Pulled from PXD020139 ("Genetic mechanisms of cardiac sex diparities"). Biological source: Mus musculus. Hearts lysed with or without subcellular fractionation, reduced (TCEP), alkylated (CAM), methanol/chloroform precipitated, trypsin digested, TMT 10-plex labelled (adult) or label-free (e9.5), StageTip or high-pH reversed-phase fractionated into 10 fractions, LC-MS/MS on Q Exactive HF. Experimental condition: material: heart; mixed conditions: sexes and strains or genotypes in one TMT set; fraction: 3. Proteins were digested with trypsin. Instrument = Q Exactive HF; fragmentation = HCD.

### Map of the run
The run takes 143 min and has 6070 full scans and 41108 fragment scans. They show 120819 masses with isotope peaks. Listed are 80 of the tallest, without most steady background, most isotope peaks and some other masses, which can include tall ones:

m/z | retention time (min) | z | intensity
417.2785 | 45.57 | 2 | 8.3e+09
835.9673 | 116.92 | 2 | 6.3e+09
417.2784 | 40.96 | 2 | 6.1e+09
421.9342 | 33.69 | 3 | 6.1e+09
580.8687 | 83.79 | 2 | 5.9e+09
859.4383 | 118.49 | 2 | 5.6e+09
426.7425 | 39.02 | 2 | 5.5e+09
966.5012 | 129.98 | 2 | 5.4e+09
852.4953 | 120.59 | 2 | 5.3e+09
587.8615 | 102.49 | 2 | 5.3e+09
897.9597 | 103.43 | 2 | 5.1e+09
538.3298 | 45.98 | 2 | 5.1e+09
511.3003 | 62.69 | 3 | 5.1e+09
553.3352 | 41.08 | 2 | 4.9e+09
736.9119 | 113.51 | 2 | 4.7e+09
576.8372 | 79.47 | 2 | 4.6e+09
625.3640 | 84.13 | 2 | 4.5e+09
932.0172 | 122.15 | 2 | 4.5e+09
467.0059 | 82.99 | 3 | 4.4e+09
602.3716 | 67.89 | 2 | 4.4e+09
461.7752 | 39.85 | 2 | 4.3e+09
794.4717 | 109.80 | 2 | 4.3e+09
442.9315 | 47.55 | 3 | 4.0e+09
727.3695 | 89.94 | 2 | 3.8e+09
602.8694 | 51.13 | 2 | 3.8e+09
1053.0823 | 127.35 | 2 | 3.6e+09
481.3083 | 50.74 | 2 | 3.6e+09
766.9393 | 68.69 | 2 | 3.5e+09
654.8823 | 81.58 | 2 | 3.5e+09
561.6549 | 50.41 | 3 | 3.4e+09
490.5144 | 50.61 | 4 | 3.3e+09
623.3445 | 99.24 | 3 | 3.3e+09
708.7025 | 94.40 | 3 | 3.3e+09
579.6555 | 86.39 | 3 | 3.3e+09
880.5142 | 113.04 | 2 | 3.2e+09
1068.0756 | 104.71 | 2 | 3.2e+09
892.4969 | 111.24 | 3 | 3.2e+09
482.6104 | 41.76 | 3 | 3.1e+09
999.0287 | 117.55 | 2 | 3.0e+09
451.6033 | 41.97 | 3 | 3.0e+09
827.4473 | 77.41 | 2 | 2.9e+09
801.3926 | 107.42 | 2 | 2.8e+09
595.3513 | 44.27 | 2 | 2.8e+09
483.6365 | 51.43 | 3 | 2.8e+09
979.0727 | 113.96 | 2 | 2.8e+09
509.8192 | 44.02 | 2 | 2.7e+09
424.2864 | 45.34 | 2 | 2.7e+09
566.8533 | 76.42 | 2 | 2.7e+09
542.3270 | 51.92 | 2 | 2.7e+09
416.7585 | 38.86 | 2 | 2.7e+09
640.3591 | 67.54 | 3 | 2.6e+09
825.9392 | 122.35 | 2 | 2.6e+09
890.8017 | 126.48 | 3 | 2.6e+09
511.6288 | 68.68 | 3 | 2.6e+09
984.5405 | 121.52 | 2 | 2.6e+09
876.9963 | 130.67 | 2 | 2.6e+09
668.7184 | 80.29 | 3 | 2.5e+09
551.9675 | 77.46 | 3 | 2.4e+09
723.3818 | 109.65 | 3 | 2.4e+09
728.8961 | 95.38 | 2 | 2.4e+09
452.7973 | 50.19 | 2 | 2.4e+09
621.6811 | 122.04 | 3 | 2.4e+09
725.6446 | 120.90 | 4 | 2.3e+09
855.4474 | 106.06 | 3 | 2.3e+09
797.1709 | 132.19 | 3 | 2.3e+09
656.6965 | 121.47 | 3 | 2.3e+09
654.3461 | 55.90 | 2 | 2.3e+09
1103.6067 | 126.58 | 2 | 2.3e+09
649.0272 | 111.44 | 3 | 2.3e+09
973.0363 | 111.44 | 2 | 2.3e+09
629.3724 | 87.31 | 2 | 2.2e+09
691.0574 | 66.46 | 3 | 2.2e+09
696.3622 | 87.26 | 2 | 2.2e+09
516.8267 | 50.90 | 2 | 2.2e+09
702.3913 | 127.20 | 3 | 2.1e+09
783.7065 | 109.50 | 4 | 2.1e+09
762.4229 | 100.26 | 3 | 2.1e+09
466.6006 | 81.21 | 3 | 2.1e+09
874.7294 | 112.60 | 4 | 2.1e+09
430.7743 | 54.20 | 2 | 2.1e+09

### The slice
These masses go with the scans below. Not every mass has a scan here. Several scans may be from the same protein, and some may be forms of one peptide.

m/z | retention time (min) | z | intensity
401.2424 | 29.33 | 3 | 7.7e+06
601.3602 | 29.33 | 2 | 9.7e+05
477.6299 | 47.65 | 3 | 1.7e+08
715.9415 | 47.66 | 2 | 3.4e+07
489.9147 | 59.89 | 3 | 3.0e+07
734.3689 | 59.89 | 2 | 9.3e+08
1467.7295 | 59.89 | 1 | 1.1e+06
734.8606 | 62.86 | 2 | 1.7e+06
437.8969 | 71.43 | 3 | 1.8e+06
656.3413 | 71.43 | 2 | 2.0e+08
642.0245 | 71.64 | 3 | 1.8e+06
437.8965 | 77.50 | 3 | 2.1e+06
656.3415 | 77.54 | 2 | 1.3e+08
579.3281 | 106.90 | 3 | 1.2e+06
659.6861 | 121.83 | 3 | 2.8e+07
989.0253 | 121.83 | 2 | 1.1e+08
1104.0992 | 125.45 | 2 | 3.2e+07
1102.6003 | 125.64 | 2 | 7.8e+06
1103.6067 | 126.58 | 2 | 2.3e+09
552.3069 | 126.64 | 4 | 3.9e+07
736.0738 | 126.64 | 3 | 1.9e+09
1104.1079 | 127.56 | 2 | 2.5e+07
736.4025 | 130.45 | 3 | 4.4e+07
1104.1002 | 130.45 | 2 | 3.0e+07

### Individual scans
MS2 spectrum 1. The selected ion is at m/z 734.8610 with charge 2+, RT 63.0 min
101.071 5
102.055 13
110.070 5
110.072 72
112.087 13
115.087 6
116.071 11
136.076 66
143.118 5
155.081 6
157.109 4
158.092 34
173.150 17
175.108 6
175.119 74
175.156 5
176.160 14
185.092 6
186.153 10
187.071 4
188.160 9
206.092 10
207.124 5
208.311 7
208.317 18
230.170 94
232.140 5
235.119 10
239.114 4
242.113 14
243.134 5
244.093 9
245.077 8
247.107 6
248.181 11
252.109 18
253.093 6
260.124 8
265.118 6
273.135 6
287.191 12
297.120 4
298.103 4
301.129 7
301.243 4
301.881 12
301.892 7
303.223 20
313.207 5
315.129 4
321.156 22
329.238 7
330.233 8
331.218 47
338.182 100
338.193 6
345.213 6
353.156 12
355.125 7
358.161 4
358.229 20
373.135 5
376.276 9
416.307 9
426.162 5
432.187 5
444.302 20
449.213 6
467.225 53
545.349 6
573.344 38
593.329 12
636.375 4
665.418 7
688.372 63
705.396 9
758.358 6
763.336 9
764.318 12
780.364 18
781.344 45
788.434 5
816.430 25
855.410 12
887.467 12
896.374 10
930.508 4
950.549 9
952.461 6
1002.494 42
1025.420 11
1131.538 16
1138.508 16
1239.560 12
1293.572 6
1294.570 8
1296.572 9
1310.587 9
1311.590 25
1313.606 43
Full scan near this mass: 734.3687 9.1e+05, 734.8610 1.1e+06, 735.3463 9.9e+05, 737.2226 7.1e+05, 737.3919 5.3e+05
Possible sequences:
- (tmt)-TLEDQAN(deam)EYR, probability 99%
What each peak is: 101.071 -> Imm-Q; 102.055 -> Imm-E; 112.087 -> Imm-R-NH3; 136.076 -> Imm-Y; 157.109 -> y1-H2O; 158.092 -> y1-NH3; 175.119 -> y1; 187.071 -> internal AN(deam); 230.170 -> intact tag; 243.134 -> internal LE; 244.093 -> internal DQ; 245.077 -> internal ED; 303.223 -> a1; 315.129 -> internal DQA; 321.156 -> y2-NH3; 331.218 -> b1; 338.182 -> y2; 355.125 -> internal EDQ-H2O; 358.161 -> internal LED; 373.135 -> internal EDQ; 416.307 -> a2; 444.302 -> b2; 449.213 -> y3-H2O; 467.225 -> y3; 545.349 -> a3; 573.344 -> b3; 688.372 -> b4; 763.336 -> y6-H2O; 764.318 -> y6-NH3; 781.344 -> y6; 788.434 -> a5; 816.430 -> b5; 887.467 -> b6; 896.374 -> y7; 1002.494 -> b7; 1025.420 -> y8; 1131.538 -> b8; 1138.508 -> y9

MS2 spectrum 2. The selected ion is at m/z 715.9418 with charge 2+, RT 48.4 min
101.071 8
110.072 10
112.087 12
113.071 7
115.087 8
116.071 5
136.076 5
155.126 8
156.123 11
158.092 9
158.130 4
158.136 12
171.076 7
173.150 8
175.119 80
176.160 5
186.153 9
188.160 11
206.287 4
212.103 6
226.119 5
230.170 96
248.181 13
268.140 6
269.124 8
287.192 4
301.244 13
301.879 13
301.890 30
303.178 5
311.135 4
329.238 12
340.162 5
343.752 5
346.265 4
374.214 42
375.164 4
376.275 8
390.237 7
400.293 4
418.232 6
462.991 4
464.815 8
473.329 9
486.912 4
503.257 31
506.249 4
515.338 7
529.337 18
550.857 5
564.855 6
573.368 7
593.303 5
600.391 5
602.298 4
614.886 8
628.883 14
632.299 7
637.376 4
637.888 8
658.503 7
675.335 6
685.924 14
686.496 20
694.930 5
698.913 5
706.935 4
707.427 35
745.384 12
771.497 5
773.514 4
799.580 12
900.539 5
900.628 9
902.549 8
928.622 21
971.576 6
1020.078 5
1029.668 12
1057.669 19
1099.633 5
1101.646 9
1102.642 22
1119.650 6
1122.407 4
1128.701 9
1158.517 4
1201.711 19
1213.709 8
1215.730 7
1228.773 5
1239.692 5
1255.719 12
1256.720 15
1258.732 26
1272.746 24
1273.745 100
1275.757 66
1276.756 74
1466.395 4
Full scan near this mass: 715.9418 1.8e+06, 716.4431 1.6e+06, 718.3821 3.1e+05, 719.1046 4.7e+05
Possible sequences:
- (tmt)-VK(tmt)LEEAQR, probability 99%
What each peak is: 101.071 -> Imm-Q; 112.087 -> Imm-R-NH3; 158.092 -> y1-NH3; 175.119 -> y1; 230.170 -> intact tag; 301.244 -> a1; 303.178 -> y2; 329.238 -> b1; 374.214 -> y3; 464.815 -> b4 2+; 503.257 -> y4; 529.337 -> b5 2+; 564.855 -> b6 2+; 600.391 -> internal K(tmt)LE; 628.883 -> b7 2+; 632.299 -> y5; 658.503 -> a2; 686.496 -> b2; 706.935 -> precursor-H2O 2+; 707.427 -> precursor-NH3 2+; 745.384 -> y6; 799.580 -> b3; 900.628 -> a4; 928.622 -> b4; 1029.668 -> a5; 1057.669 -> b5; 1102.642 -> y7; 1128.701 -> b6

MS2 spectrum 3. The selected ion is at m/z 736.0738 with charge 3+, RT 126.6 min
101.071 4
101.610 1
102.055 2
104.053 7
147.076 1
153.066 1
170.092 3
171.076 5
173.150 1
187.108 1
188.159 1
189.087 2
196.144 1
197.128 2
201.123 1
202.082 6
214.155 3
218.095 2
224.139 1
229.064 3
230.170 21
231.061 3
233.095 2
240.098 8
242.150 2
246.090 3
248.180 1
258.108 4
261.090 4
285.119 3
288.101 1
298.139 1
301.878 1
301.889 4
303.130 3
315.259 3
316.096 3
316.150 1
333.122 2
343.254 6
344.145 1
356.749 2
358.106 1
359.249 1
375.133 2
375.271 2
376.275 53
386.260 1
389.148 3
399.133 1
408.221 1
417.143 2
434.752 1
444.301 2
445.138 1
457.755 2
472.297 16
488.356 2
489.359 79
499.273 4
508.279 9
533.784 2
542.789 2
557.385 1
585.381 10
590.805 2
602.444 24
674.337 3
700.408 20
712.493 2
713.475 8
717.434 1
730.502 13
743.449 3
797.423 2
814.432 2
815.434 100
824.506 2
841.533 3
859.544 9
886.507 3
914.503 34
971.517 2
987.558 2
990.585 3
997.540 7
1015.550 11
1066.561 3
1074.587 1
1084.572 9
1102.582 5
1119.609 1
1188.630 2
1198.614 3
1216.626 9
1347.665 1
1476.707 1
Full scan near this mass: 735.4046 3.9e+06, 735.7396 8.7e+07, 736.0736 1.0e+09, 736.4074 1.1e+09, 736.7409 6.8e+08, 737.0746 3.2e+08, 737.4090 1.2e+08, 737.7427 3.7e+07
Possible sequences:
- (tmt)-LELDDVTSNMEQIIK(tmt), probability 99%
What each peak is: 101.071 -> Imm-Q; 102.055 -> Imm-E; 104.053 -> Imm-M; 171.076 -> internal TS-H2O; 189.087 -> internal TS; 201.123 -> internal VT; 202.082 -> internal SN; 214.155 -> internal QI-CO; 218.095 -> internal NM-CO; 230.170 -> intact tag; 231.061 -> internal DD; 233.095 -> internal ME-CO; 240.098 -> internal EQ-H2O; 242.150 -> internal QI; 246.090 -> internal NM; 258.108 -> internal EQ; 261.090 -> internal ME; 285.119 -> internal TSN-H2O; 298.139 -> internal DVT-H2O; 303.130 -> internal TSN; 315.259 -> a1; 316.150 -> internal DVT; 333.122 -> internal SNM; 343.254 -> b1; 344.145 -> internal LDD; 359.249 -> y1-NH3; 375.133 -> internal NME; 376.275 -> y1; 389.148 -> internal MEQ; 444.301 -> a2; 472.297 -> b2; 489.359 -> y2; 557.385 -> a3; 585.381 -> b3; 602.444 -> y3; 700.408 -> b4; 712.493 -> y4-H2O; 713.475 -> y4-NH3; 730.502 -> y4; 797.423 -> b5-H2O; 815.434 -> b5; 841.533 -> y5-H2O; 859.544 -> y5; 886.507 -> a6; 914.503 -> b6; 987.558 -> a7; 990.585 -> y6; 997.540 -> b7-H2O; 1015.550 -> b7; 1074.587 -> a8; 1084.572 -> b8-H2O; 1102.582 -> b8; 1188.630 -> a9; 1198.614 -> b9-H2O; 1216.626 -> b9; 1347.665 -> b10; 1476.707 -> b11

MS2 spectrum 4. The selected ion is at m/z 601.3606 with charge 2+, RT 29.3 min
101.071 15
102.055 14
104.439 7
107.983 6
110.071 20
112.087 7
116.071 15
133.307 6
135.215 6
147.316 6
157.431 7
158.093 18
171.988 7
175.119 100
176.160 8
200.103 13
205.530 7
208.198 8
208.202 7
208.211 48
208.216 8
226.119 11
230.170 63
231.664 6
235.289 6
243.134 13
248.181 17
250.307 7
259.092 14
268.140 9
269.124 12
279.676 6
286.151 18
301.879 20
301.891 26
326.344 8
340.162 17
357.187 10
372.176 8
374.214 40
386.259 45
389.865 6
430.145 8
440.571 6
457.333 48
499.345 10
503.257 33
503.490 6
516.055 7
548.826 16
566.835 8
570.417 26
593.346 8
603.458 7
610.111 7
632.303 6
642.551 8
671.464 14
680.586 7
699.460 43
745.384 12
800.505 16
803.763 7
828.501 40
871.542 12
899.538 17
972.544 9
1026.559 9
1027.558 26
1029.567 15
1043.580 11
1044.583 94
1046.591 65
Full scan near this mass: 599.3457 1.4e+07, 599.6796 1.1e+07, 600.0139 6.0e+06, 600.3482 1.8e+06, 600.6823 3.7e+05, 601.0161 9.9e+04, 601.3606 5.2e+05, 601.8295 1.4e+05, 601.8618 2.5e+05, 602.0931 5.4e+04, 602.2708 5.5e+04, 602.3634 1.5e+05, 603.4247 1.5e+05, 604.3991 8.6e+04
Relative to scan 2, the neutral mass is about 229.16 Da lighter. The peaks in common include that scan's y1, y3, y4, y5 and y6. Moved by the same mass: that scan's b2 to 457.333, b3 to 570.417, b4 to 699.460, b5 to 828.501, b6 to 899.538.
Possible sequences:
- VK(tmt)LEEAQR, probability 99%
What each peak is: 101.071 -> Imm-Q; 102.055 -> Imm-E; 112.087 -> Imm-R-NH3; 158.093 -> y1-NH3; 175.119 -> y1; 230.170 -> intact tag; 286.151 -> y2-NH3; 357.187 -> y3-NH3; 372.176 -> internal LEE; 374.214 -> y3; 457.333 -> b2; 503.257 -> y4; 570.417 -> b3; 632.303 -> y5; 671.464 -> a4; 699.460 -> b4; 745.384 -> y6; 800.505 -> a5; 828.501 -> b5; 871.542 -> a6; 899.538 -> b6

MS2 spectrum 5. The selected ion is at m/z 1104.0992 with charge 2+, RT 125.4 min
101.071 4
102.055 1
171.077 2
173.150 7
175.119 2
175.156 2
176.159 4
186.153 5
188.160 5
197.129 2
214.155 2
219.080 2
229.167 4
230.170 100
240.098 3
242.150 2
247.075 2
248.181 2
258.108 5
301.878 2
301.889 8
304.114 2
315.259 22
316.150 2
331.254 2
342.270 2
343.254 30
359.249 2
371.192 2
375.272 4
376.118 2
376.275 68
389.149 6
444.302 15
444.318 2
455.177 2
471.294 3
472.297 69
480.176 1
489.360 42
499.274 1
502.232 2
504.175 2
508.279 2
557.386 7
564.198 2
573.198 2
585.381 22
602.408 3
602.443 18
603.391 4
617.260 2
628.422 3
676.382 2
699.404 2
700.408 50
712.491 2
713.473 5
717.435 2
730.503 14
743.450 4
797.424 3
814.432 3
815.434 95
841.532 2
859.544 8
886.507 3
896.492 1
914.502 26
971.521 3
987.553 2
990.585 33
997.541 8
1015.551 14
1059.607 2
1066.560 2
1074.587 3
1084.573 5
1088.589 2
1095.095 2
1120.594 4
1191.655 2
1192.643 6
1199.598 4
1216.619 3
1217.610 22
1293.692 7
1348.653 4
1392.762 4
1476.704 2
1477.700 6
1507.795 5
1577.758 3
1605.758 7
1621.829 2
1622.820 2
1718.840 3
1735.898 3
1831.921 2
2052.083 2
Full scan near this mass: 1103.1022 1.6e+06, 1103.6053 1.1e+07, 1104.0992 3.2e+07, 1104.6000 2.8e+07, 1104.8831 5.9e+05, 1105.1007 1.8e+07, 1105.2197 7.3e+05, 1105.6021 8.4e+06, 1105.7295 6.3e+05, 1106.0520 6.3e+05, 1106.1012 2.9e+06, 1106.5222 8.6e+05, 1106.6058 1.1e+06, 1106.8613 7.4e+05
Against scan 3, this peptide measures about 0.98 Da heavier. The peaks in common include that scan's b6, b7, y1, y2, y3, y4, y5 and y6. Moved by the same mass: scan 3's b9 to 1217.610, b10 to 1348.653, b11 to 1477.700.
Possible sequences:
- (tmt)-LELDDVTSN(deam)MEQIIK(tmt), probability 99%
What each peak is: 101.071 -> Imm-Q; 102.055 -> Imm-E; 214.155 -> internal QI-CO; 219.080 -> internal N(deam)M-CO; 230.170 -> intact tag; 240.098 -> internal EQ-H2O; 242.150 -> internal QI; 247.075 -> internal N(deam)M; 258.108 -> internal EQ; 304.114 -> internal TSN(deam); 315.259 -> a1; 316.150 -> internal DVT; 343.254 -> b1; 359.249 -> y1-NH3; 371.192 -> internal EQI; 376.118 -> internal N(deam)ME; 376.275 -> y1; 389.149 -> internal MEQ; 444.302 -> a2; 472.297 -> b2; 489.360 -> y2; 502.232 -> internal MEQI; 504.175 -> internal N(deam)MEQ; 557.386 -> a3; 585.381 -> b3; 602.443 -> y3; 700.408 -> b4; 712.491 -> y4-H2O; 713.473 -> y4-NH3; 730.503 -> y4; 797.424 -> b5-H2O; 815.434 -> b5; 841.532 -> y5-H2O; 859.544 -> y5; 886.507 -> a6; 896.492 -> b6-H2O; 914.502 -> b6; 987.553 -> a7; 990.585 -> y6; 997.541 -> b7-H2O; 1015.551 -> b7; 1084.573 -> b8-H2O; 1088.589 -> y7-NH3; 1095.095 -> precursor-H2O 2+; 1192.643 -> y8; 1199.598 -> b9-H2O; 1217.610 -> b9; 1293.692 -> y9; 1348.653 -> b10; 1392.762 -> y10; 1477.700 -> b11; 1507.795 -> y11; 1577.758 -> a12; 1605.758 -> b12; 1622.820 -> y12; 1718.840 -> b13; 1735.898 -> y13; 1831.921 -> b14

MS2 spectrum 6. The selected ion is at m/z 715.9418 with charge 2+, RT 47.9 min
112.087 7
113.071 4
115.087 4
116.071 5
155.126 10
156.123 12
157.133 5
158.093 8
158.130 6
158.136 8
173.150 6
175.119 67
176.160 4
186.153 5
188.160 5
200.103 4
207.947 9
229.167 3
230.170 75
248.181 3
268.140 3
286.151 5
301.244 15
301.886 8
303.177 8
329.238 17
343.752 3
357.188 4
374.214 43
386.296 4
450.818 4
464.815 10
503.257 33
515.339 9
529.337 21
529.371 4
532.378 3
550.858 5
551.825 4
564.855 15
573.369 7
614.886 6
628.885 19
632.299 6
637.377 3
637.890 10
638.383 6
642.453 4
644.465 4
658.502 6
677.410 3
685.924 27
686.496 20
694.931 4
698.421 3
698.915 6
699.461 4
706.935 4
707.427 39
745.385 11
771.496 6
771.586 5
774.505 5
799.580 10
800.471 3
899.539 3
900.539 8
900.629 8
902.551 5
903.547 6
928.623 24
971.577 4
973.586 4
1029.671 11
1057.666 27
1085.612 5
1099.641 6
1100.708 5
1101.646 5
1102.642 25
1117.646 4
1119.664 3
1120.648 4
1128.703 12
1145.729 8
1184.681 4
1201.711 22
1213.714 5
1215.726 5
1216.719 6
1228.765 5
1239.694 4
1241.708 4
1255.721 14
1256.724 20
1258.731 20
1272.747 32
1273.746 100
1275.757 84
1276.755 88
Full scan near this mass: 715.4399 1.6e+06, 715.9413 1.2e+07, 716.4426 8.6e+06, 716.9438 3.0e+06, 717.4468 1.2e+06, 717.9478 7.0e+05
The same precursor as scan 2. The peaks in common include scan 2's b7 2+, y1, y2, y3, y4, y5, y6 and y7.
Possible sequences:
- (tmt)-VK(tmt)LEEAQR, probability 99%
What each peak is: 112.087 -> Imm-R-NH3; 158.093 -> y1-NH3; 175.119 -> y1; 230.170 -> intact tag; 286.151 -> y2-NH3; 301.244 -> a1; 303.177 -> y2; 329.238 -> b1; 357.188 -> y3-NH3; 374.214 -> y3; 464.815 -> b4 2+; 503.257 -> y4; 529.337 -> b5 2+; 551.825 -> y7 2+; 564.855 -> b6 2+; 628.885 -> b7 2+; 632.299 -> y5; 658.502 -> a2; 686.496 -> b2; 706.935 -> precursor-H2O 2+; 707.427 -> precursor-NH3 2+; 745.385 -> y6; 771.586 -> a3; 799.580 -> b3; 900.629 -> a4; 928.623 -> b4; 1029.671 -> a5; 1057.666 -> b5; 1085.612 -> y7-NH3; 1100.708 -> a6; 1102.642 -> y7; 1128.703 -> b6

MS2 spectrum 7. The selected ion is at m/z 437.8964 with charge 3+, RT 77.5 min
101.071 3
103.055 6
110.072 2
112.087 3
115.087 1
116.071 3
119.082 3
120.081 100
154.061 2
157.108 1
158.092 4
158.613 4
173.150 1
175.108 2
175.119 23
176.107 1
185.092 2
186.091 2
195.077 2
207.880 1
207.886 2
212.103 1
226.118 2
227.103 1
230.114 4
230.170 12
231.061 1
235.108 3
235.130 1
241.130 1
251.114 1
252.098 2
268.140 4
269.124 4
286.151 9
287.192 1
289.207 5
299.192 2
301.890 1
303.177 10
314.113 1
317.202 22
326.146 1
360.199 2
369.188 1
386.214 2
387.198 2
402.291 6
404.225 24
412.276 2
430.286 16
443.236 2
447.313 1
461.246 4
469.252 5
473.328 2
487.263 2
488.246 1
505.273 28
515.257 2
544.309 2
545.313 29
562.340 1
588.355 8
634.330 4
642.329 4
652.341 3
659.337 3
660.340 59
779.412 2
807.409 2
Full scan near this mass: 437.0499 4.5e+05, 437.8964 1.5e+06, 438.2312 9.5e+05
Possible sequences:
- (tmt)-SLN(deam)DFTTQR, probability 99%
What each peak is: 101.071 -> Imm-Q; 112.087 -> Imm-R-NH3; 120.081 -> Imm-F; 157.108 -> y1-H2O; 158.092 -> y1-NH3; 175.119 -> y1; 212.103 -> internal TQ-H2O; 230.114 -> internal TQ; 230.170 -> intact tag; 231.061 -> internal N(deam)D; 286.151 -> y2-NH3; 289.207 -> a1; 303.177 -> y2; 317.202 -> b1; 386.214 -> y3-H2O; 387.198 -> y3-NH3; 402.291 -> a2; 404.225 -> y3; 412.276 -> b2-H2O; 430.286 -> b2; 487.263 -> y4-H2O; 488.246 -> y4-NH3; 505.273 -> y4; 545.313 -> b3; 634.330 -> y5-H2O; 642.329 -> b4-H2O; 652.341 -> y5; 660.340 -> b4; 779.412 -> a5; 807.409 -> b5

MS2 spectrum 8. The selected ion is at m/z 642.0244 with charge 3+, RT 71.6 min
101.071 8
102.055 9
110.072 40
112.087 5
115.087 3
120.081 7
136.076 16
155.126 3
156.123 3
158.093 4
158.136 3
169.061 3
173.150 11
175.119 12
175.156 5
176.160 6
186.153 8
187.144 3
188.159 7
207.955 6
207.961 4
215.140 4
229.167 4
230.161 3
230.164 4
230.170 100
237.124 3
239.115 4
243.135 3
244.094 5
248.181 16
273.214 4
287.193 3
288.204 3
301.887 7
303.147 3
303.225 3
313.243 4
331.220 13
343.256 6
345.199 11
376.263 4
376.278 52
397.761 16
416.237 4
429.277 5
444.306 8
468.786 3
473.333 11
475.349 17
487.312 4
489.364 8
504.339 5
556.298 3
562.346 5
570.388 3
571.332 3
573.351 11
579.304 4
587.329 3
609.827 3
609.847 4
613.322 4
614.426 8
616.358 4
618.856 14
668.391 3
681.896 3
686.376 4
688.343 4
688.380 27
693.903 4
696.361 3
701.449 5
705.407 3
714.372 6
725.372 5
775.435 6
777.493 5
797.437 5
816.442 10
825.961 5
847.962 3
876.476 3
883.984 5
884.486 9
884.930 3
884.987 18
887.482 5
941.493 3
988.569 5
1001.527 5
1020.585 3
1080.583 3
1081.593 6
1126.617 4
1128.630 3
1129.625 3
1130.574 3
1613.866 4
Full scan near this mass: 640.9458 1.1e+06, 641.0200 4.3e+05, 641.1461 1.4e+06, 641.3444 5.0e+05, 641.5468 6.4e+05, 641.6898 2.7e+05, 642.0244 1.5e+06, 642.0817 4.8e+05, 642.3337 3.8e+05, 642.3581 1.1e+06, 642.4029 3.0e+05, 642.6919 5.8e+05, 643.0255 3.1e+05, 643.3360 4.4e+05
Compared with scan 1, the neutral mass is about 455.34 Da heavier. Recurring here: scan 1's b1, b2, b3, b4, b5 and b6.
Possible sequences:
- (tmt)-TLEDQANEYRVK(tmt), probability 99%
What each peak is: 101.071 -> Imm-Q; 102.055 -> Imm-E; 112.087 -> Imm-R-NH3; 136.076 -> Imm-Y; 303.225 -> a1; 331.220 -> b1; 376.278 -> y1; 397.761 -> y4 2+; 444.306 -> b2; 475.349 -> y2; 573.351 -> b3; 609.847 -> y8-H2O 2+; 614.426 -> y3-NH3; 618.856 -> y8 2+; 688.380 -> b4; 725.372 -> b10 2+; 777.493 -> y4-NH3; 797.437 -> y11 2+; 816.442 -> b5; 887.482 -> b6; 1001.527 -> b7; 1020.585 -> y6-NH3; 1130.574 -> b8

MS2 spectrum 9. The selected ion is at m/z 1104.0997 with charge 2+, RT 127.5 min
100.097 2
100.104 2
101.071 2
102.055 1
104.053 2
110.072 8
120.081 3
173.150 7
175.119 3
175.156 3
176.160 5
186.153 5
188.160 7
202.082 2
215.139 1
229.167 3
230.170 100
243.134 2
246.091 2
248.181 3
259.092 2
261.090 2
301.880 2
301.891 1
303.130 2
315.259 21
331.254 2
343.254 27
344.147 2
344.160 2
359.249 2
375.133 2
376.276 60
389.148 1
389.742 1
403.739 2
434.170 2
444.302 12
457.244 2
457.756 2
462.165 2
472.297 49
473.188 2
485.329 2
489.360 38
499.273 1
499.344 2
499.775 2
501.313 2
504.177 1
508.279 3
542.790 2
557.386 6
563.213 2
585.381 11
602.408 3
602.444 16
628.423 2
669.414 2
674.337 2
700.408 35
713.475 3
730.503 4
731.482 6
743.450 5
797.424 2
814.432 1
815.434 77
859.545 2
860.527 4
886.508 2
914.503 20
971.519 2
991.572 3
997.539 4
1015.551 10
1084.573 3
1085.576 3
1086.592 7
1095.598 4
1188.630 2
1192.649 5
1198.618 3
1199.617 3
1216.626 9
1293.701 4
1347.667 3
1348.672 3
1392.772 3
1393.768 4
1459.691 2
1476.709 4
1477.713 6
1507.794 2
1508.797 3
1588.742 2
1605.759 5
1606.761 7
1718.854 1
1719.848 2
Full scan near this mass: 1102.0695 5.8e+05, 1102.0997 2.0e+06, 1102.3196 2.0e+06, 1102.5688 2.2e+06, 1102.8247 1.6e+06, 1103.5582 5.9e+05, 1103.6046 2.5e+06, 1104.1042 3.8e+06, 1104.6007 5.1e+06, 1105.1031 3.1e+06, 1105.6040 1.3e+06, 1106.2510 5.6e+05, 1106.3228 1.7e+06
Same precursor as scan 5, but 2 min later. A modification may sit on another residue here, which would move the fragments between the two sites. Recurring here: scan 5's b12, y1, y2, y3, y8, y9, y10 and y11.
Possible sequences:
- (tmt)-LELDDVTSNMEQ(deam)IIK(tmt), probability 98%
What each peak is: 102.055 -> Imm-E; 104.053 -> Imm-M; 202.082 -> internal SN; 215.139 -> internal EL-CO; 230.170 -> intact tag; 243.134 -> internal EL; 246.091 -> internal NM; 259.092 -> internal EQ(deam); 261.090 -> internal ME; 303.130 -> internal TSN; 315.259 -> a1; 343.254 -> b1; 344.147 -> internal LDD; 359.249 -> y1-NH3; 375.133 -> internal NME; 376.276 -> y1; 434.170 -> internal TSNM; 444.302 -> a2; 462.165 -> internal SNME; 472.297 -> b2; 473.188 -> internal ELDD; 489.360 -> y2; 504.177 -> internal NMEQ(deam); 557.386 -> a3; 585.381 -> b3; 602.444 -> y3; 700.408 -> b4; 713.475 -> y4-H2O; 731.482 -> y4; 797.424 -> b5-H2O; 815.434 -> b5; 860.527 -> y5; 886.508 -> a6; 914.503 -> b6; 991.572 -> y6; 997.539 -> b7-H2O; 1015.551 -> b7; 1084.573 -> b8-H2O; 1085.576 -> b8-H2O isotope; 1188.630 -> a9; 1192.649 -> y8; 1198.618 -> b9-H2O; 1199.617 -> b9-H2O isotope; 1216.626 -> b9; 1293.701 -> y9; 1347.667 -> b10; 1348.672 -> b10 isotope; 1392.772 -> y10; 1393.768 -> y10 isotope; 1459.691 -> b11-NH3; 1476.709 -> b11; 1477.713 -> b11 isotope; 1507.794 -> y11; 1508.797 -> y11 isotope; 1605.759 -> b12; 1606.761 -> b12 isotope

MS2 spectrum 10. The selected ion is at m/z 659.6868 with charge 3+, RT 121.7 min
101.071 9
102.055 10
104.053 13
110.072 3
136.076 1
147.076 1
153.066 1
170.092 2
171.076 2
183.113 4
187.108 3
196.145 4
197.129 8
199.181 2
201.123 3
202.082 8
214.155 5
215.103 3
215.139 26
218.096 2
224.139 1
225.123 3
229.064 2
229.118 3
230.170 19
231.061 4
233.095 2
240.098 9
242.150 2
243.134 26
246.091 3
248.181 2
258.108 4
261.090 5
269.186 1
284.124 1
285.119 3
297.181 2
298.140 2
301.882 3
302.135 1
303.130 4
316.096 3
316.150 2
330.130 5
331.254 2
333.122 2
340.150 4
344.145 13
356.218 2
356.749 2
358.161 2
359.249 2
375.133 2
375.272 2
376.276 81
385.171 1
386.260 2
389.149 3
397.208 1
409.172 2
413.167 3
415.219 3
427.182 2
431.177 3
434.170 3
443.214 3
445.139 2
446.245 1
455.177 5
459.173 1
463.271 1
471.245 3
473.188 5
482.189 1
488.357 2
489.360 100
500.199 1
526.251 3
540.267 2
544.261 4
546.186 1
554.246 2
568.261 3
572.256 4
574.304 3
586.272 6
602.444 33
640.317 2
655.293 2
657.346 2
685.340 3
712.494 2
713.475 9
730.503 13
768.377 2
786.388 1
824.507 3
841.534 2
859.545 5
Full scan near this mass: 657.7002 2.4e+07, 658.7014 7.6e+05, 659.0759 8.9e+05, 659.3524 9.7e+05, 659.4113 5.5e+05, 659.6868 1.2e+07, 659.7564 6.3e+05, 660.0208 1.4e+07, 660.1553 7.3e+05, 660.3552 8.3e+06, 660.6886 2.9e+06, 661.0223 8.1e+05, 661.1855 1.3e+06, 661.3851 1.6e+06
Against scan 3, the neutral mass is about 229.16 Da lighter. The peaks in common include scan 3's y1, y2, y3, y4 and y5. Moved by the same mass: scan 3's b2 to 243.134, b3 to 356.218, b4 to 471.245, b5 to 586.272, b6 to 685.340.
Possible sequences:
- LELDDVTSNMEQIIK(tmt), probability 99%
What each peak is: 101.071 -> Imm-Q; 102.055 -> Imm-E; 104.053 -> Imm-M; 183.113 -> internal VT-H2O; 187.108 -> internal DV-CO; 201.123 -> internal VT; 202.082 -> internal SN; 214.155 -> internal QI-CO; 215.103 -> internal DV; 215.139 -> a2; 218.096 -> internal NM-CO; 225.123 -> b2-H2O; 229.118 -> internal LD; 230.170 -> intact tag; 231.061 -> internal DD; 233.095 -> internal ME-CO; 240.098 -> internal EQ-H2O; 242.150 -> internal QI; 243.134 -> b2; 246.091 -> internal NM; 258.108 -> internal EQ; 261.090 -> internal ME; 285.119 -> internal TSN-H2O; 298.140 -> internal DVT-H2O; 303.130 -> internal TSN; 316.150 -> internal DVT; 330.130 -> internal DDV; 333.122 -> internal SNM; 340.150 -> internal ELD-H2O; 344.145 -> internal LDD; 356.218 -> b3; 358.161 -> internal ELD; 359.249 -> y1-NH3; 375.133 -> internal NME; 376.276 -> y1; 389.149 -> internal MEQ; 431.177 -> internal DDVT; 434.170 -> internal TSNM; 443.214 -> internal LDDV; 471.245 -> b4; 473.188 -> internal ELDD; 489.360 -> y2; 568.261 -> b5-H2O; 586.272 -> b5; 602.444 -> y3; 657.346 -> a6; 685.340 -> b6; 712.494 -> y4-H2O; 713.475 -> y4-NH3; 730.503 -> y4; 768.377 -> b7-H2O; 786.388 -> b7; 841.534 -> y5-H2O; 859.545 -> y5

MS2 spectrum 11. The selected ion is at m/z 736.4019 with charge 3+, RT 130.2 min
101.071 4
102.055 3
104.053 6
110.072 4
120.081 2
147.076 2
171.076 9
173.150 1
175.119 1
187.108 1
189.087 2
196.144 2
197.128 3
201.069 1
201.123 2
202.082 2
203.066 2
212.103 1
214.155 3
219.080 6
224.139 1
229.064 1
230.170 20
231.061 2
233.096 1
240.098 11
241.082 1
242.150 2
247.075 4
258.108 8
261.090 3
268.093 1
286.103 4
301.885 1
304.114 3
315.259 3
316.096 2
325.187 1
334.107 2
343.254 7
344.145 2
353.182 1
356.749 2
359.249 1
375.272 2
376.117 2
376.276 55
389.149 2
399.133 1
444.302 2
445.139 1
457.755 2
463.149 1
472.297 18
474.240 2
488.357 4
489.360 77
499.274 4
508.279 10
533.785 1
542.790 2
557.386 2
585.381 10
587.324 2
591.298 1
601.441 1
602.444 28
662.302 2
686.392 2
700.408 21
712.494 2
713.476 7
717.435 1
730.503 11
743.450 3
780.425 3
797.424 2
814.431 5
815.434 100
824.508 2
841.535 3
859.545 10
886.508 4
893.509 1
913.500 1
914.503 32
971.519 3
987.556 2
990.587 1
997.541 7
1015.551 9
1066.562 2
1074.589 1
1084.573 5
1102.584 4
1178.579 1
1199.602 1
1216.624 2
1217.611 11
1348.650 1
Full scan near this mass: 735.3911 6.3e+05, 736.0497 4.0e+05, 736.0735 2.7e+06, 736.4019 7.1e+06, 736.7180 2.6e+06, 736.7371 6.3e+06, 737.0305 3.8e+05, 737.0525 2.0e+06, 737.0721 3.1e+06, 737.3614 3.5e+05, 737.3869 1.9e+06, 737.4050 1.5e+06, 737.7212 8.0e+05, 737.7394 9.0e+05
The same neutral mass as scan 5, at another charge, but 5 min later. The peaks in common include that scan's b9, b10, y1, y2, y3, y4, y5 and y6.
Possible sequences:
- (tmt)-LELDDVTSN(deam)MEQIIK(tmt), probability 99%
What each peak is: 101.071 -> Imm-Q; 102.055 -> Imm-E; 104.053 -> Imm-M; 171.076 -> internal TS-H2O; 189.087 -> internal TS; 201.123 -> internal VT; 203.066 -> internal SN(deam); 214.155 -> internal QI-CO; 219.080 -> internal N(deam)M-CO; 230.170 -> intact tag; 231.061 -> internal DD; 233.096 -> internal ME-CO; 240.098 -> internal EQ-H2O; 242.150 -> internal QI; 247.075 -> internal N(deam)M; 258.108 -> internal EQ; 261.090 -> internal ME; 286.103 -> internal TSN(deam)-H2O; 304.114 -> internal TSN(deam); 315.259 -> a1; 316.096 -> internal SN(deam)M-H2O; 334.107 -> internal SN(deam)M; 343.254 -> b1; 344.145 -> internal LDD; 359.249 -> y1-NH3; 376.117 -> internal N(deam)ME; 376.276 -> y1; 389.149 -> internal MEQ; 444.302 -> a2; 463.149 -> internal SN(deam)ME; 472.297 -> b2; 489.360 -> y2; 557.386 -> a3; 585.381 -> b3; 602.444 -> y3; 700.408 -> b4; 712.494 -> y4-H2O; 713.476 -> y4-NH3; 730.503 -> y4; 797.424 -> b5-H2O; 815.434 -> b5; 841.535 -> y5-H2O; 859.545 -> y5; 886.508 -> a6; 914.503 -> b6; 987.556 -> a7; 990.587 -> y6; 997.541 -> b7-H2O; 1015.551 -> b7; 1074.589 -> a8; 1084.573 -> b8-H2O; 1102.584 -> b8; 1199.602 -> b9-H2O; 1217.611 -> b9; 1348.650 -> b10

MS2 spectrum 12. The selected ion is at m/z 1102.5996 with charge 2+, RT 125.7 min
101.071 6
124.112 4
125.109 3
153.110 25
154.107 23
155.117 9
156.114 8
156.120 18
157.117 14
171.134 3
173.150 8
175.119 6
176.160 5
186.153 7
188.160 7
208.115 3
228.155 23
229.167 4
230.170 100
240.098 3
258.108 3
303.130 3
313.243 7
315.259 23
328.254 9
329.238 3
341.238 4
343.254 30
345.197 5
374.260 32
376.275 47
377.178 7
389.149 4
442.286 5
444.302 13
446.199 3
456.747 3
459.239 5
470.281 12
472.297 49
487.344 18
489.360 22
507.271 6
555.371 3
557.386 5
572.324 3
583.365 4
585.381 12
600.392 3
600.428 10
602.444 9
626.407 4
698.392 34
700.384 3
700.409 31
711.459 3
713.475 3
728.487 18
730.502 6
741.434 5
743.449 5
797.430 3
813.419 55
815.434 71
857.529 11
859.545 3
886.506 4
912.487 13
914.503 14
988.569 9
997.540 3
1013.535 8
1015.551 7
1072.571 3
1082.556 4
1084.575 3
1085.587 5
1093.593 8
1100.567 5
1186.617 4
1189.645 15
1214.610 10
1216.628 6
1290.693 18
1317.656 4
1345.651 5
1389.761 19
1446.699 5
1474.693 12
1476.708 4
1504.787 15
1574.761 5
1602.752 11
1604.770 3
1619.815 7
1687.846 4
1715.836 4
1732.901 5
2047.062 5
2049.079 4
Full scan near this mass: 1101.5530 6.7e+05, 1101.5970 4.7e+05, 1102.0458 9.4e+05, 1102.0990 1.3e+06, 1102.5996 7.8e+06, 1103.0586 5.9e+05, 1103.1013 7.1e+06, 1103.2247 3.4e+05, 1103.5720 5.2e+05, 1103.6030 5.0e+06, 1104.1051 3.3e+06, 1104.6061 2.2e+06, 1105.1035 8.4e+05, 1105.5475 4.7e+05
Relative to scan 3, the neutral mass is about 2.01 Da lighter. Recurring here: that scan's b5, b6, b7, y1, y2, y3, y4 and y5. Moved by the same mass: that scan's b10 to 1345.651, b11 to 1474.693.
Possible sequences:
- (tmt)-LELDDVTS(-h2o)NM(ox)EQIIK(tmt), probability 55%
- (tmt)-LELDDVTSNM(ox)E(-h2o)QIIK(tmt), probability 30%
- another sequence or form, probability 15%
The peaks do not settle the modification site.
What each peak is (top candidate): 101.071 -> Imm-Q; 230.170 -> intact tag; 240.098 -> internal EQ-H2O; 258.108 -> internal EQ; 315.259 -> a1; 343.254 -> b1; 376.275 -> y1; 444.302 -> a2; 472.297 -> b2; 489.360 -> y2; 557.386 -> a3; 585.381 -> b3; 602.444 -> y3; 700.409 -> b4; 713.475 -> y4-NH3; 730.502 -> y4; 797.430 -> b5-H2O; 815.434 -> b5; 859.545 -> y5; 886.506 -> a6; 914.503 -> b6; 988.569 -> y6-H2O; 997.540 -> b7-H2O; 1015.551 -> b7; 1084.575 -> b8; 1093.593 -> precursor-H2O 2+; 1189.645 -> y8; 1290.693 -> y9; 1317.656 -> a10; 1345.651 -> b10; 1389.761 -> y10; 1446.699 -> a11; 1474.693 -> b11; 1504.787 -> y11; 1574.761 -> a12; 1602.752 -> b12; 1619.815 -> y12; 1687.846 -> a13; 1715.836 -> b13; 1732.901 -> y13

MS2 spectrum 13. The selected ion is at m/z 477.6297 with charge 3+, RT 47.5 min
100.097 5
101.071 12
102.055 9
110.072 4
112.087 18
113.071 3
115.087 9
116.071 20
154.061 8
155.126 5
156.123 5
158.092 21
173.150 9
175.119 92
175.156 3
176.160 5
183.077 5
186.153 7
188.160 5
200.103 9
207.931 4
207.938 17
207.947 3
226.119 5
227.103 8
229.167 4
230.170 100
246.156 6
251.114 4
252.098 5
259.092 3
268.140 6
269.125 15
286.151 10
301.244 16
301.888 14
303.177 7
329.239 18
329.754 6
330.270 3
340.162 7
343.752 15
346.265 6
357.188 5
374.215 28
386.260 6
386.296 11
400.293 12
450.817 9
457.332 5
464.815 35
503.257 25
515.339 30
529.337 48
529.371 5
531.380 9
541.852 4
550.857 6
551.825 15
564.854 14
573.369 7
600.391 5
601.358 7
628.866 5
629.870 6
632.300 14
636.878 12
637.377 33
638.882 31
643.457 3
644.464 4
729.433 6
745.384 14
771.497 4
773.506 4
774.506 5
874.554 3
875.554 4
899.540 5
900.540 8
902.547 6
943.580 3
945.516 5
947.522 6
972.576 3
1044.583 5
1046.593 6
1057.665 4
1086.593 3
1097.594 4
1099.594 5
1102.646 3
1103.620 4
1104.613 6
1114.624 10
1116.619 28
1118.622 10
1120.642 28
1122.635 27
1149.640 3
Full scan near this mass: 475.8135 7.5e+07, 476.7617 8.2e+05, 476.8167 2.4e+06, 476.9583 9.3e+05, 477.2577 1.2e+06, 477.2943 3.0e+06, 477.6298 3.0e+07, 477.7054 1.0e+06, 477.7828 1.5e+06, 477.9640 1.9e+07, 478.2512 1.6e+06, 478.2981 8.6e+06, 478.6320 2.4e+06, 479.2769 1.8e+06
The same neutral mass as scan 2, at another charge. Shared peaks include scan 2's b6 2+, y1, y2, y3, y4, y5, y6 and y7.
Possible sequences:
- (tmt)-VK(tmt)LEEAQR, probability 99%
What each peak is: 101.071 -> Imm-Q; 102.055 -> Imm-E; 112.087 -> Imm-R-NH3; 158.092 -> y1-NH3; 175.119 -> y1; 230.170 -> intact tag; 286.151 -> y2-NH3; 301.244 -> a1; 303.177 -> y2; 329.239 -> b1; 343.752 -> b2 2+; 357.188 -> y3-NH3; 374.215 -> y3; 400.293 -> b3 2+; 464.815 -> b4 2+; 503.257 -> y4; 529.337 -> b5 2+; 551.825 -> y7 2+; 564.854 -> b6 2+; 600.391 -> internal K(tmt)LE; 632.300 -> y5; 729.433 -> internal K(tmt)LEE; 745.384 -> y6; 1057.665 -> b5; 1102.646 -> y7

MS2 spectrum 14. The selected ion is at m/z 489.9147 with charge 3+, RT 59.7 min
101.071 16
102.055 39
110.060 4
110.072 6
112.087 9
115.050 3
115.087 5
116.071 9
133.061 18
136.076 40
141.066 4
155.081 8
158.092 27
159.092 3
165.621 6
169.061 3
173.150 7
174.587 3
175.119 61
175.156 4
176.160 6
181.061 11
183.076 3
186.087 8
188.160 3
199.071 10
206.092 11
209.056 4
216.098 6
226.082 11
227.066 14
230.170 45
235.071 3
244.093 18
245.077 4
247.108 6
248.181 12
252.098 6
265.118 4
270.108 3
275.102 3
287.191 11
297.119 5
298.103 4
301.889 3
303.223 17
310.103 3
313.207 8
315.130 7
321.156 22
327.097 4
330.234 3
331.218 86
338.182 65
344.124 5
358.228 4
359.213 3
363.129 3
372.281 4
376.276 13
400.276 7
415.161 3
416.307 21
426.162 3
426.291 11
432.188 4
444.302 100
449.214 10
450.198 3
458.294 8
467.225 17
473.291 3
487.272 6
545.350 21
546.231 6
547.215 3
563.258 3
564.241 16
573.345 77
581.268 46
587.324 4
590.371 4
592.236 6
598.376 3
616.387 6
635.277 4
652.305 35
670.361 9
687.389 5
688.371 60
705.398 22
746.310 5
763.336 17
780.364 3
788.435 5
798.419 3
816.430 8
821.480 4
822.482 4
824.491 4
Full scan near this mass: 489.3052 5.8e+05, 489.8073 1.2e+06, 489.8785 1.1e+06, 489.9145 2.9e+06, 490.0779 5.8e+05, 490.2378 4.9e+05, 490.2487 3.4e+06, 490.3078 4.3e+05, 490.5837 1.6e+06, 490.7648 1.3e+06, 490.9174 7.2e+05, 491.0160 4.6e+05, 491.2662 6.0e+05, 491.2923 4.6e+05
Compared with scan 1, the neutral mass is about 0.99 Da lighter. Shared peaks include scan 1's b1, b2, b3, b4, b5, y1, y2 and y3. Moved by the same mass: scan 1's y6 to 780.364.
Possible sequences:
- (tmt)-TLEDQANEYR, probability 99%
What each peak is: 101.071 -> Imm-Q; 102.055 -> Imm-E; 112.087 -> Imm-R-NH3; 136.076 -> Imm-Y; 158.092 -> y1-NH3; 175.119 -> y1; 186.087 -> internal AN; 216.098 -> internal DQ-CO; 227.066 -> internal ED-H2O; 230.170 -> intact tag; 244.093 -> internal DQ; 245.077 -> internal ED; 303.223 -> a1; 315.130 -> internal DQA; 321.156 -> y2-NH3; 331.218 -> b1; 338.182 -> y2; 416.307 -> a2; 426.291 -> b2-H2O; 444.302 -> b2; 449.214 -> y3-H2O; 450.198 -> y3-NH3; 467.225 -> y3; 545.350 -> a3; 563.258 -> y4-H2O; 564.241 -> y4-NH3; 573.345 -> b3; 581.268 -> y4; 635.277 -> y5-NH3; 652.305 -> y5; 670.361 -> b4-H2O; 688.371 -> b4; 763.336 -> y6-NH3; 780.364 -> y6; 788.435 -> a5; 798.419 -> b5-H2O; 816.430 -> b5

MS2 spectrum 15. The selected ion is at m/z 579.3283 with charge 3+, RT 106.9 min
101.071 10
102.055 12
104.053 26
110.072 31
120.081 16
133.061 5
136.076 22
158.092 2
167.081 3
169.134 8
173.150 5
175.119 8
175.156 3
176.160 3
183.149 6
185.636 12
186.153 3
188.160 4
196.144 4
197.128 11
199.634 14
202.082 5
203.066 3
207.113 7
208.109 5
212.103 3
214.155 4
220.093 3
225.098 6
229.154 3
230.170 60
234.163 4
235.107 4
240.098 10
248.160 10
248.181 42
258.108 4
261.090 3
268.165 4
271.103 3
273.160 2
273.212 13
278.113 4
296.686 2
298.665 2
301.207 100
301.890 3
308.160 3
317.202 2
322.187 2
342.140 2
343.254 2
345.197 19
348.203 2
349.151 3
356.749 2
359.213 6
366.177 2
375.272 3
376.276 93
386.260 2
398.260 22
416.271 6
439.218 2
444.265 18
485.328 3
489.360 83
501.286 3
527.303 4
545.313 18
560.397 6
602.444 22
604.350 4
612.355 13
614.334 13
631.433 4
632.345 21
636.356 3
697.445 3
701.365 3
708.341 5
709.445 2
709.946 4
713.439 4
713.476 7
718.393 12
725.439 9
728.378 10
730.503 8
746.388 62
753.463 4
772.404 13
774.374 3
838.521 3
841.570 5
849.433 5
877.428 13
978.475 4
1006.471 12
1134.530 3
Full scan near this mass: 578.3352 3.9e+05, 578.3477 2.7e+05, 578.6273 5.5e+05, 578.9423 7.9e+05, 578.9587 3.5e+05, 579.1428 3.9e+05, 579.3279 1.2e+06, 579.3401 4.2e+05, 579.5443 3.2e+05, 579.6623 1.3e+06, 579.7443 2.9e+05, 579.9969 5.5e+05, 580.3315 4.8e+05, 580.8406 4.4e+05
Against scan 10, the neutral mass is about 241.08 Da lighter. Shared peaks include scan 10's y1, y2, y3 and y4. Shifted by that mass: that scan's b5 to 345.197 (b1 here), b6 to 444.265 (b2 here), b7 to 545.313 (b3 here).
Possible sequences:
- (tmt)-DVTSNMEQIIK(tmt), probability 99%
What each peak is: 101.071 -> Imm-Q; 102.055 -> Imm-E; 104.053 -> Imm-M; 202.082 -> internal SN; 230.170 -> intact tag; 240.098 -> internal EQ-H2O; 258.108 -> internal EQ; 261.090 -> internal ME; 317.202 -> a1; 345.197 -> b1; 376.276 -> y1; 416.271 -> a2; 444.265 -> b2; 489.360 -> y2; 527.303 -> b3-H2O; 545.313 -> b3; 602.444 -> y3; 604.350 -> a4; 614.334 -> b4-H2O; 632.345 -> b4; 713.476 -> y4-NH3; 718.393 -> a5; 728.378 -> b5-H2O; 730.503 -> y4; 746.388 -> b5; 849.433 -> a6; 877.428 -> b6; 978.475 -> a7; 1006.471 -> b7; 1134.530 -> b8

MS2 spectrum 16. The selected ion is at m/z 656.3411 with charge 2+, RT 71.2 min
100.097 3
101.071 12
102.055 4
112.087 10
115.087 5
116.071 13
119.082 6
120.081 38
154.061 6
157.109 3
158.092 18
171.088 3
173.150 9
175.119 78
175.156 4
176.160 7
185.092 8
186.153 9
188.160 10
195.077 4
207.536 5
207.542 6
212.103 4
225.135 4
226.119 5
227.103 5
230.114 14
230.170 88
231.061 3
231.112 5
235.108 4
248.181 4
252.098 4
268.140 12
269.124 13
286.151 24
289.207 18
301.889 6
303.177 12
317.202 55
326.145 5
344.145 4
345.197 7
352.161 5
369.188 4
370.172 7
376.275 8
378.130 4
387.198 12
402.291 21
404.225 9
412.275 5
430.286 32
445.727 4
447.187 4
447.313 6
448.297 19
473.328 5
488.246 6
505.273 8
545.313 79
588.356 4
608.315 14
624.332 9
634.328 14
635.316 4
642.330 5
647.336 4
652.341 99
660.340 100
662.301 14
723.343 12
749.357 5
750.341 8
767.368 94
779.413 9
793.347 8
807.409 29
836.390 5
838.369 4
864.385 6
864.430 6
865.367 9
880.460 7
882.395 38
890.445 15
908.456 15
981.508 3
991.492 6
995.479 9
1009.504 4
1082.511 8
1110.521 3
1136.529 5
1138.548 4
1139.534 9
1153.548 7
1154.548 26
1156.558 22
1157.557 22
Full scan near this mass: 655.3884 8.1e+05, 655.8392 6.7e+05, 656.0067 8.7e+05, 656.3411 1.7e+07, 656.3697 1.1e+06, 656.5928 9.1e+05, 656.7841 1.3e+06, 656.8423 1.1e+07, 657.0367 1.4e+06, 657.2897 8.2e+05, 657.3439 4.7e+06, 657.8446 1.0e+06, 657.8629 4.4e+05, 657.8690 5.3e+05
The same neutral mass as scan 7, at another charge, but 6 min earlier. Recurring here: that scan's b3, b4, b5, y1, y2, y3, y4 and y5.
Possible sequences:
- (tmt)-SLN(deam)DFTTQR, probability 99%
What each peak is: 101.071 -> Imm-Q; 112.087 -> Imm-R-NH3; 120.081 -> Imm-F; 157.109 -> y1-H2O; 158.092 -> y1-NH3; 175.119 -> y1; 212.103 -> internal TQ-H2O; 230.114 -> internal TQ; 230.170 -> intact tag; 231.061 -> internal N(deam)D; 286.151 -> y2-NH3; 289.207 -> a1; 303.177 -> y2; 317.202 -> b1; 344.145 -> internal LN(deam)D; 378.130 -> internal N(deam)DF; 387.198 -> y3-NH3; 402.291 -> a2; 404.225 -> y3; 412.275 -> b2-H2O; 430.286 -> b2; 488.246 -> y4-NH3; 505.273 -> y4; 545.313 -> b3; 634.328 -> y5-H2O; 635.316 -> y5-NH3; 642.330 -> b4-H2O; 647.336 -> precursor-H2O 2+; 652.341 -> y5; 660.340 -> b4; 749.357 -> y6-H2O; 750.341 -> y6-NH3; 767.368 -> y6; 779.413 -> a5; 807.409 -> b5; 864.385 -> y7-H2O; 865.367 -> y7-NH3; 880.460 -> a6; 882.395 -> y7; 890.445 -> b6-H2O; 908.456 -> b6; 981.508 -> a7; 991.492 -> b7-H2O; 995.479 -> y8; 1009.504 -> b7

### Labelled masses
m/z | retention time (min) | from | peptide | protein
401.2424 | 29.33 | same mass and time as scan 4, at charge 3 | VK(tmt)LEEAQR | Myh6
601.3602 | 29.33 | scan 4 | VK(tmt)LEEAQR | Myh6
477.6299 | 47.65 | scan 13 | (tmt)-VK(tmt)LEEAQR | Myh6
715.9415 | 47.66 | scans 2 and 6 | (tmt)-VK(tmt)LEEAQR | Myh6
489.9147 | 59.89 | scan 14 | (tmt)-TLEDQANEYR | Myh6
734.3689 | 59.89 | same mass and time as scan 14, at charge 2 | (tmt)-TLEDQANEYR | Myh6
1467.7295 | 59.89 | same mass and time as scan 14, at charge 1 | (tmt)-TLEDQANEYR | Myh6
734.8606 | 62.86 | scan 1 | (tmt)-TLEDQAN(deam)EYR | Myh6
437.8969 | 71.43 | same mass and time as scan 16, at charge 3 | (tmt)-SLN(deam)DFTTQR | Myh6
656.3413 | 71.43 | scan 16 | (tmt)-SLN(deam)DFTTQR | Myh6
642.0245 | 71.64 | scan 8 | (tmt)-TLEDQANEYRVK(tmt) | Myh6
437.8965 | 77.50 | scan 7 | (tmt)-SLN(deam)DFTTQR | Myh6
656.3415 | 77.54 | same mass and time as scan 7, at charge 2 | (tmt)-SLN(deam)DFTTQR | Myh6
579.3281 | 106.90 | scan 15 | (tmt)-DVTSNMEQIIK(tmt) | Myh6 (or a close relative)
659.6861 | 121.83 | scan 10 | LELDDVTSNMEQIIK(tmt) | Myh6 (or a close relative)
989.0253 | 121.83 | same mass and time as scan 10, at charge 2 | LELDDVTSNMEQIIK(tmt) | Myh6 (or a close relative)
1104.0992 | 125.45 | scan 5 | (tmt)-LELDDVTSN(deam)MEQIIK(tmt) | Myh6 (or a close relative)
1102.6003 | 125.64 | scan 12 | (tmt)-LELDDVTS(-h2o)NM(ox)EQIIK(tmt) (site uncertain) | Myh6 (or a close relative)
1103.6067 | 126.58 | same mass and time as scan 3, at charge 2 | (tmt)-LELDDVTSNMEQIIK(tmt) | Myh6 (or a close relative)
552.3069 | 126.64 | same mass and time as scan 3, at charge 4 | (tmt)-LELDDVTSNMEQIIK(tmt) | Myh6 (or a close relative)
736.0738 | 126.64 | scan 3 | (tmt)-LELDDVTSNMEQIIK(tmt) | Myh6 (or a close relative)
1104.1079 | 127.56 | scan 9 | (tmt)-LELDDVTSNMEQ(deam)IIK(tmt) | Myh6 (or a close relative)
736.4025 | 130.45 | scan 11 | (tmt)-LELDDVTSN(deam)MEQIIK(tmt) | Myh6 (or a close relative)
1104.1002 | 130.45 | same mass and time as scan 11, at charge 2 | (tmt)-LELDDVTSN(deam)MEQIIK(tmt) | Myh6 (or a close relative)

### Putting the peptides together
- Scans 1, 2, 3, 4, 5, 6, 7, 8, 9, 10, 11, 12, 13, 14, 15 and 16: 6 peptides of Myosin-6 (Myh6, Q02566). These scans cover residues 1228-1242 and 1253-1279 of its 1938 residues. 2 of the peptides could also come from a close relative.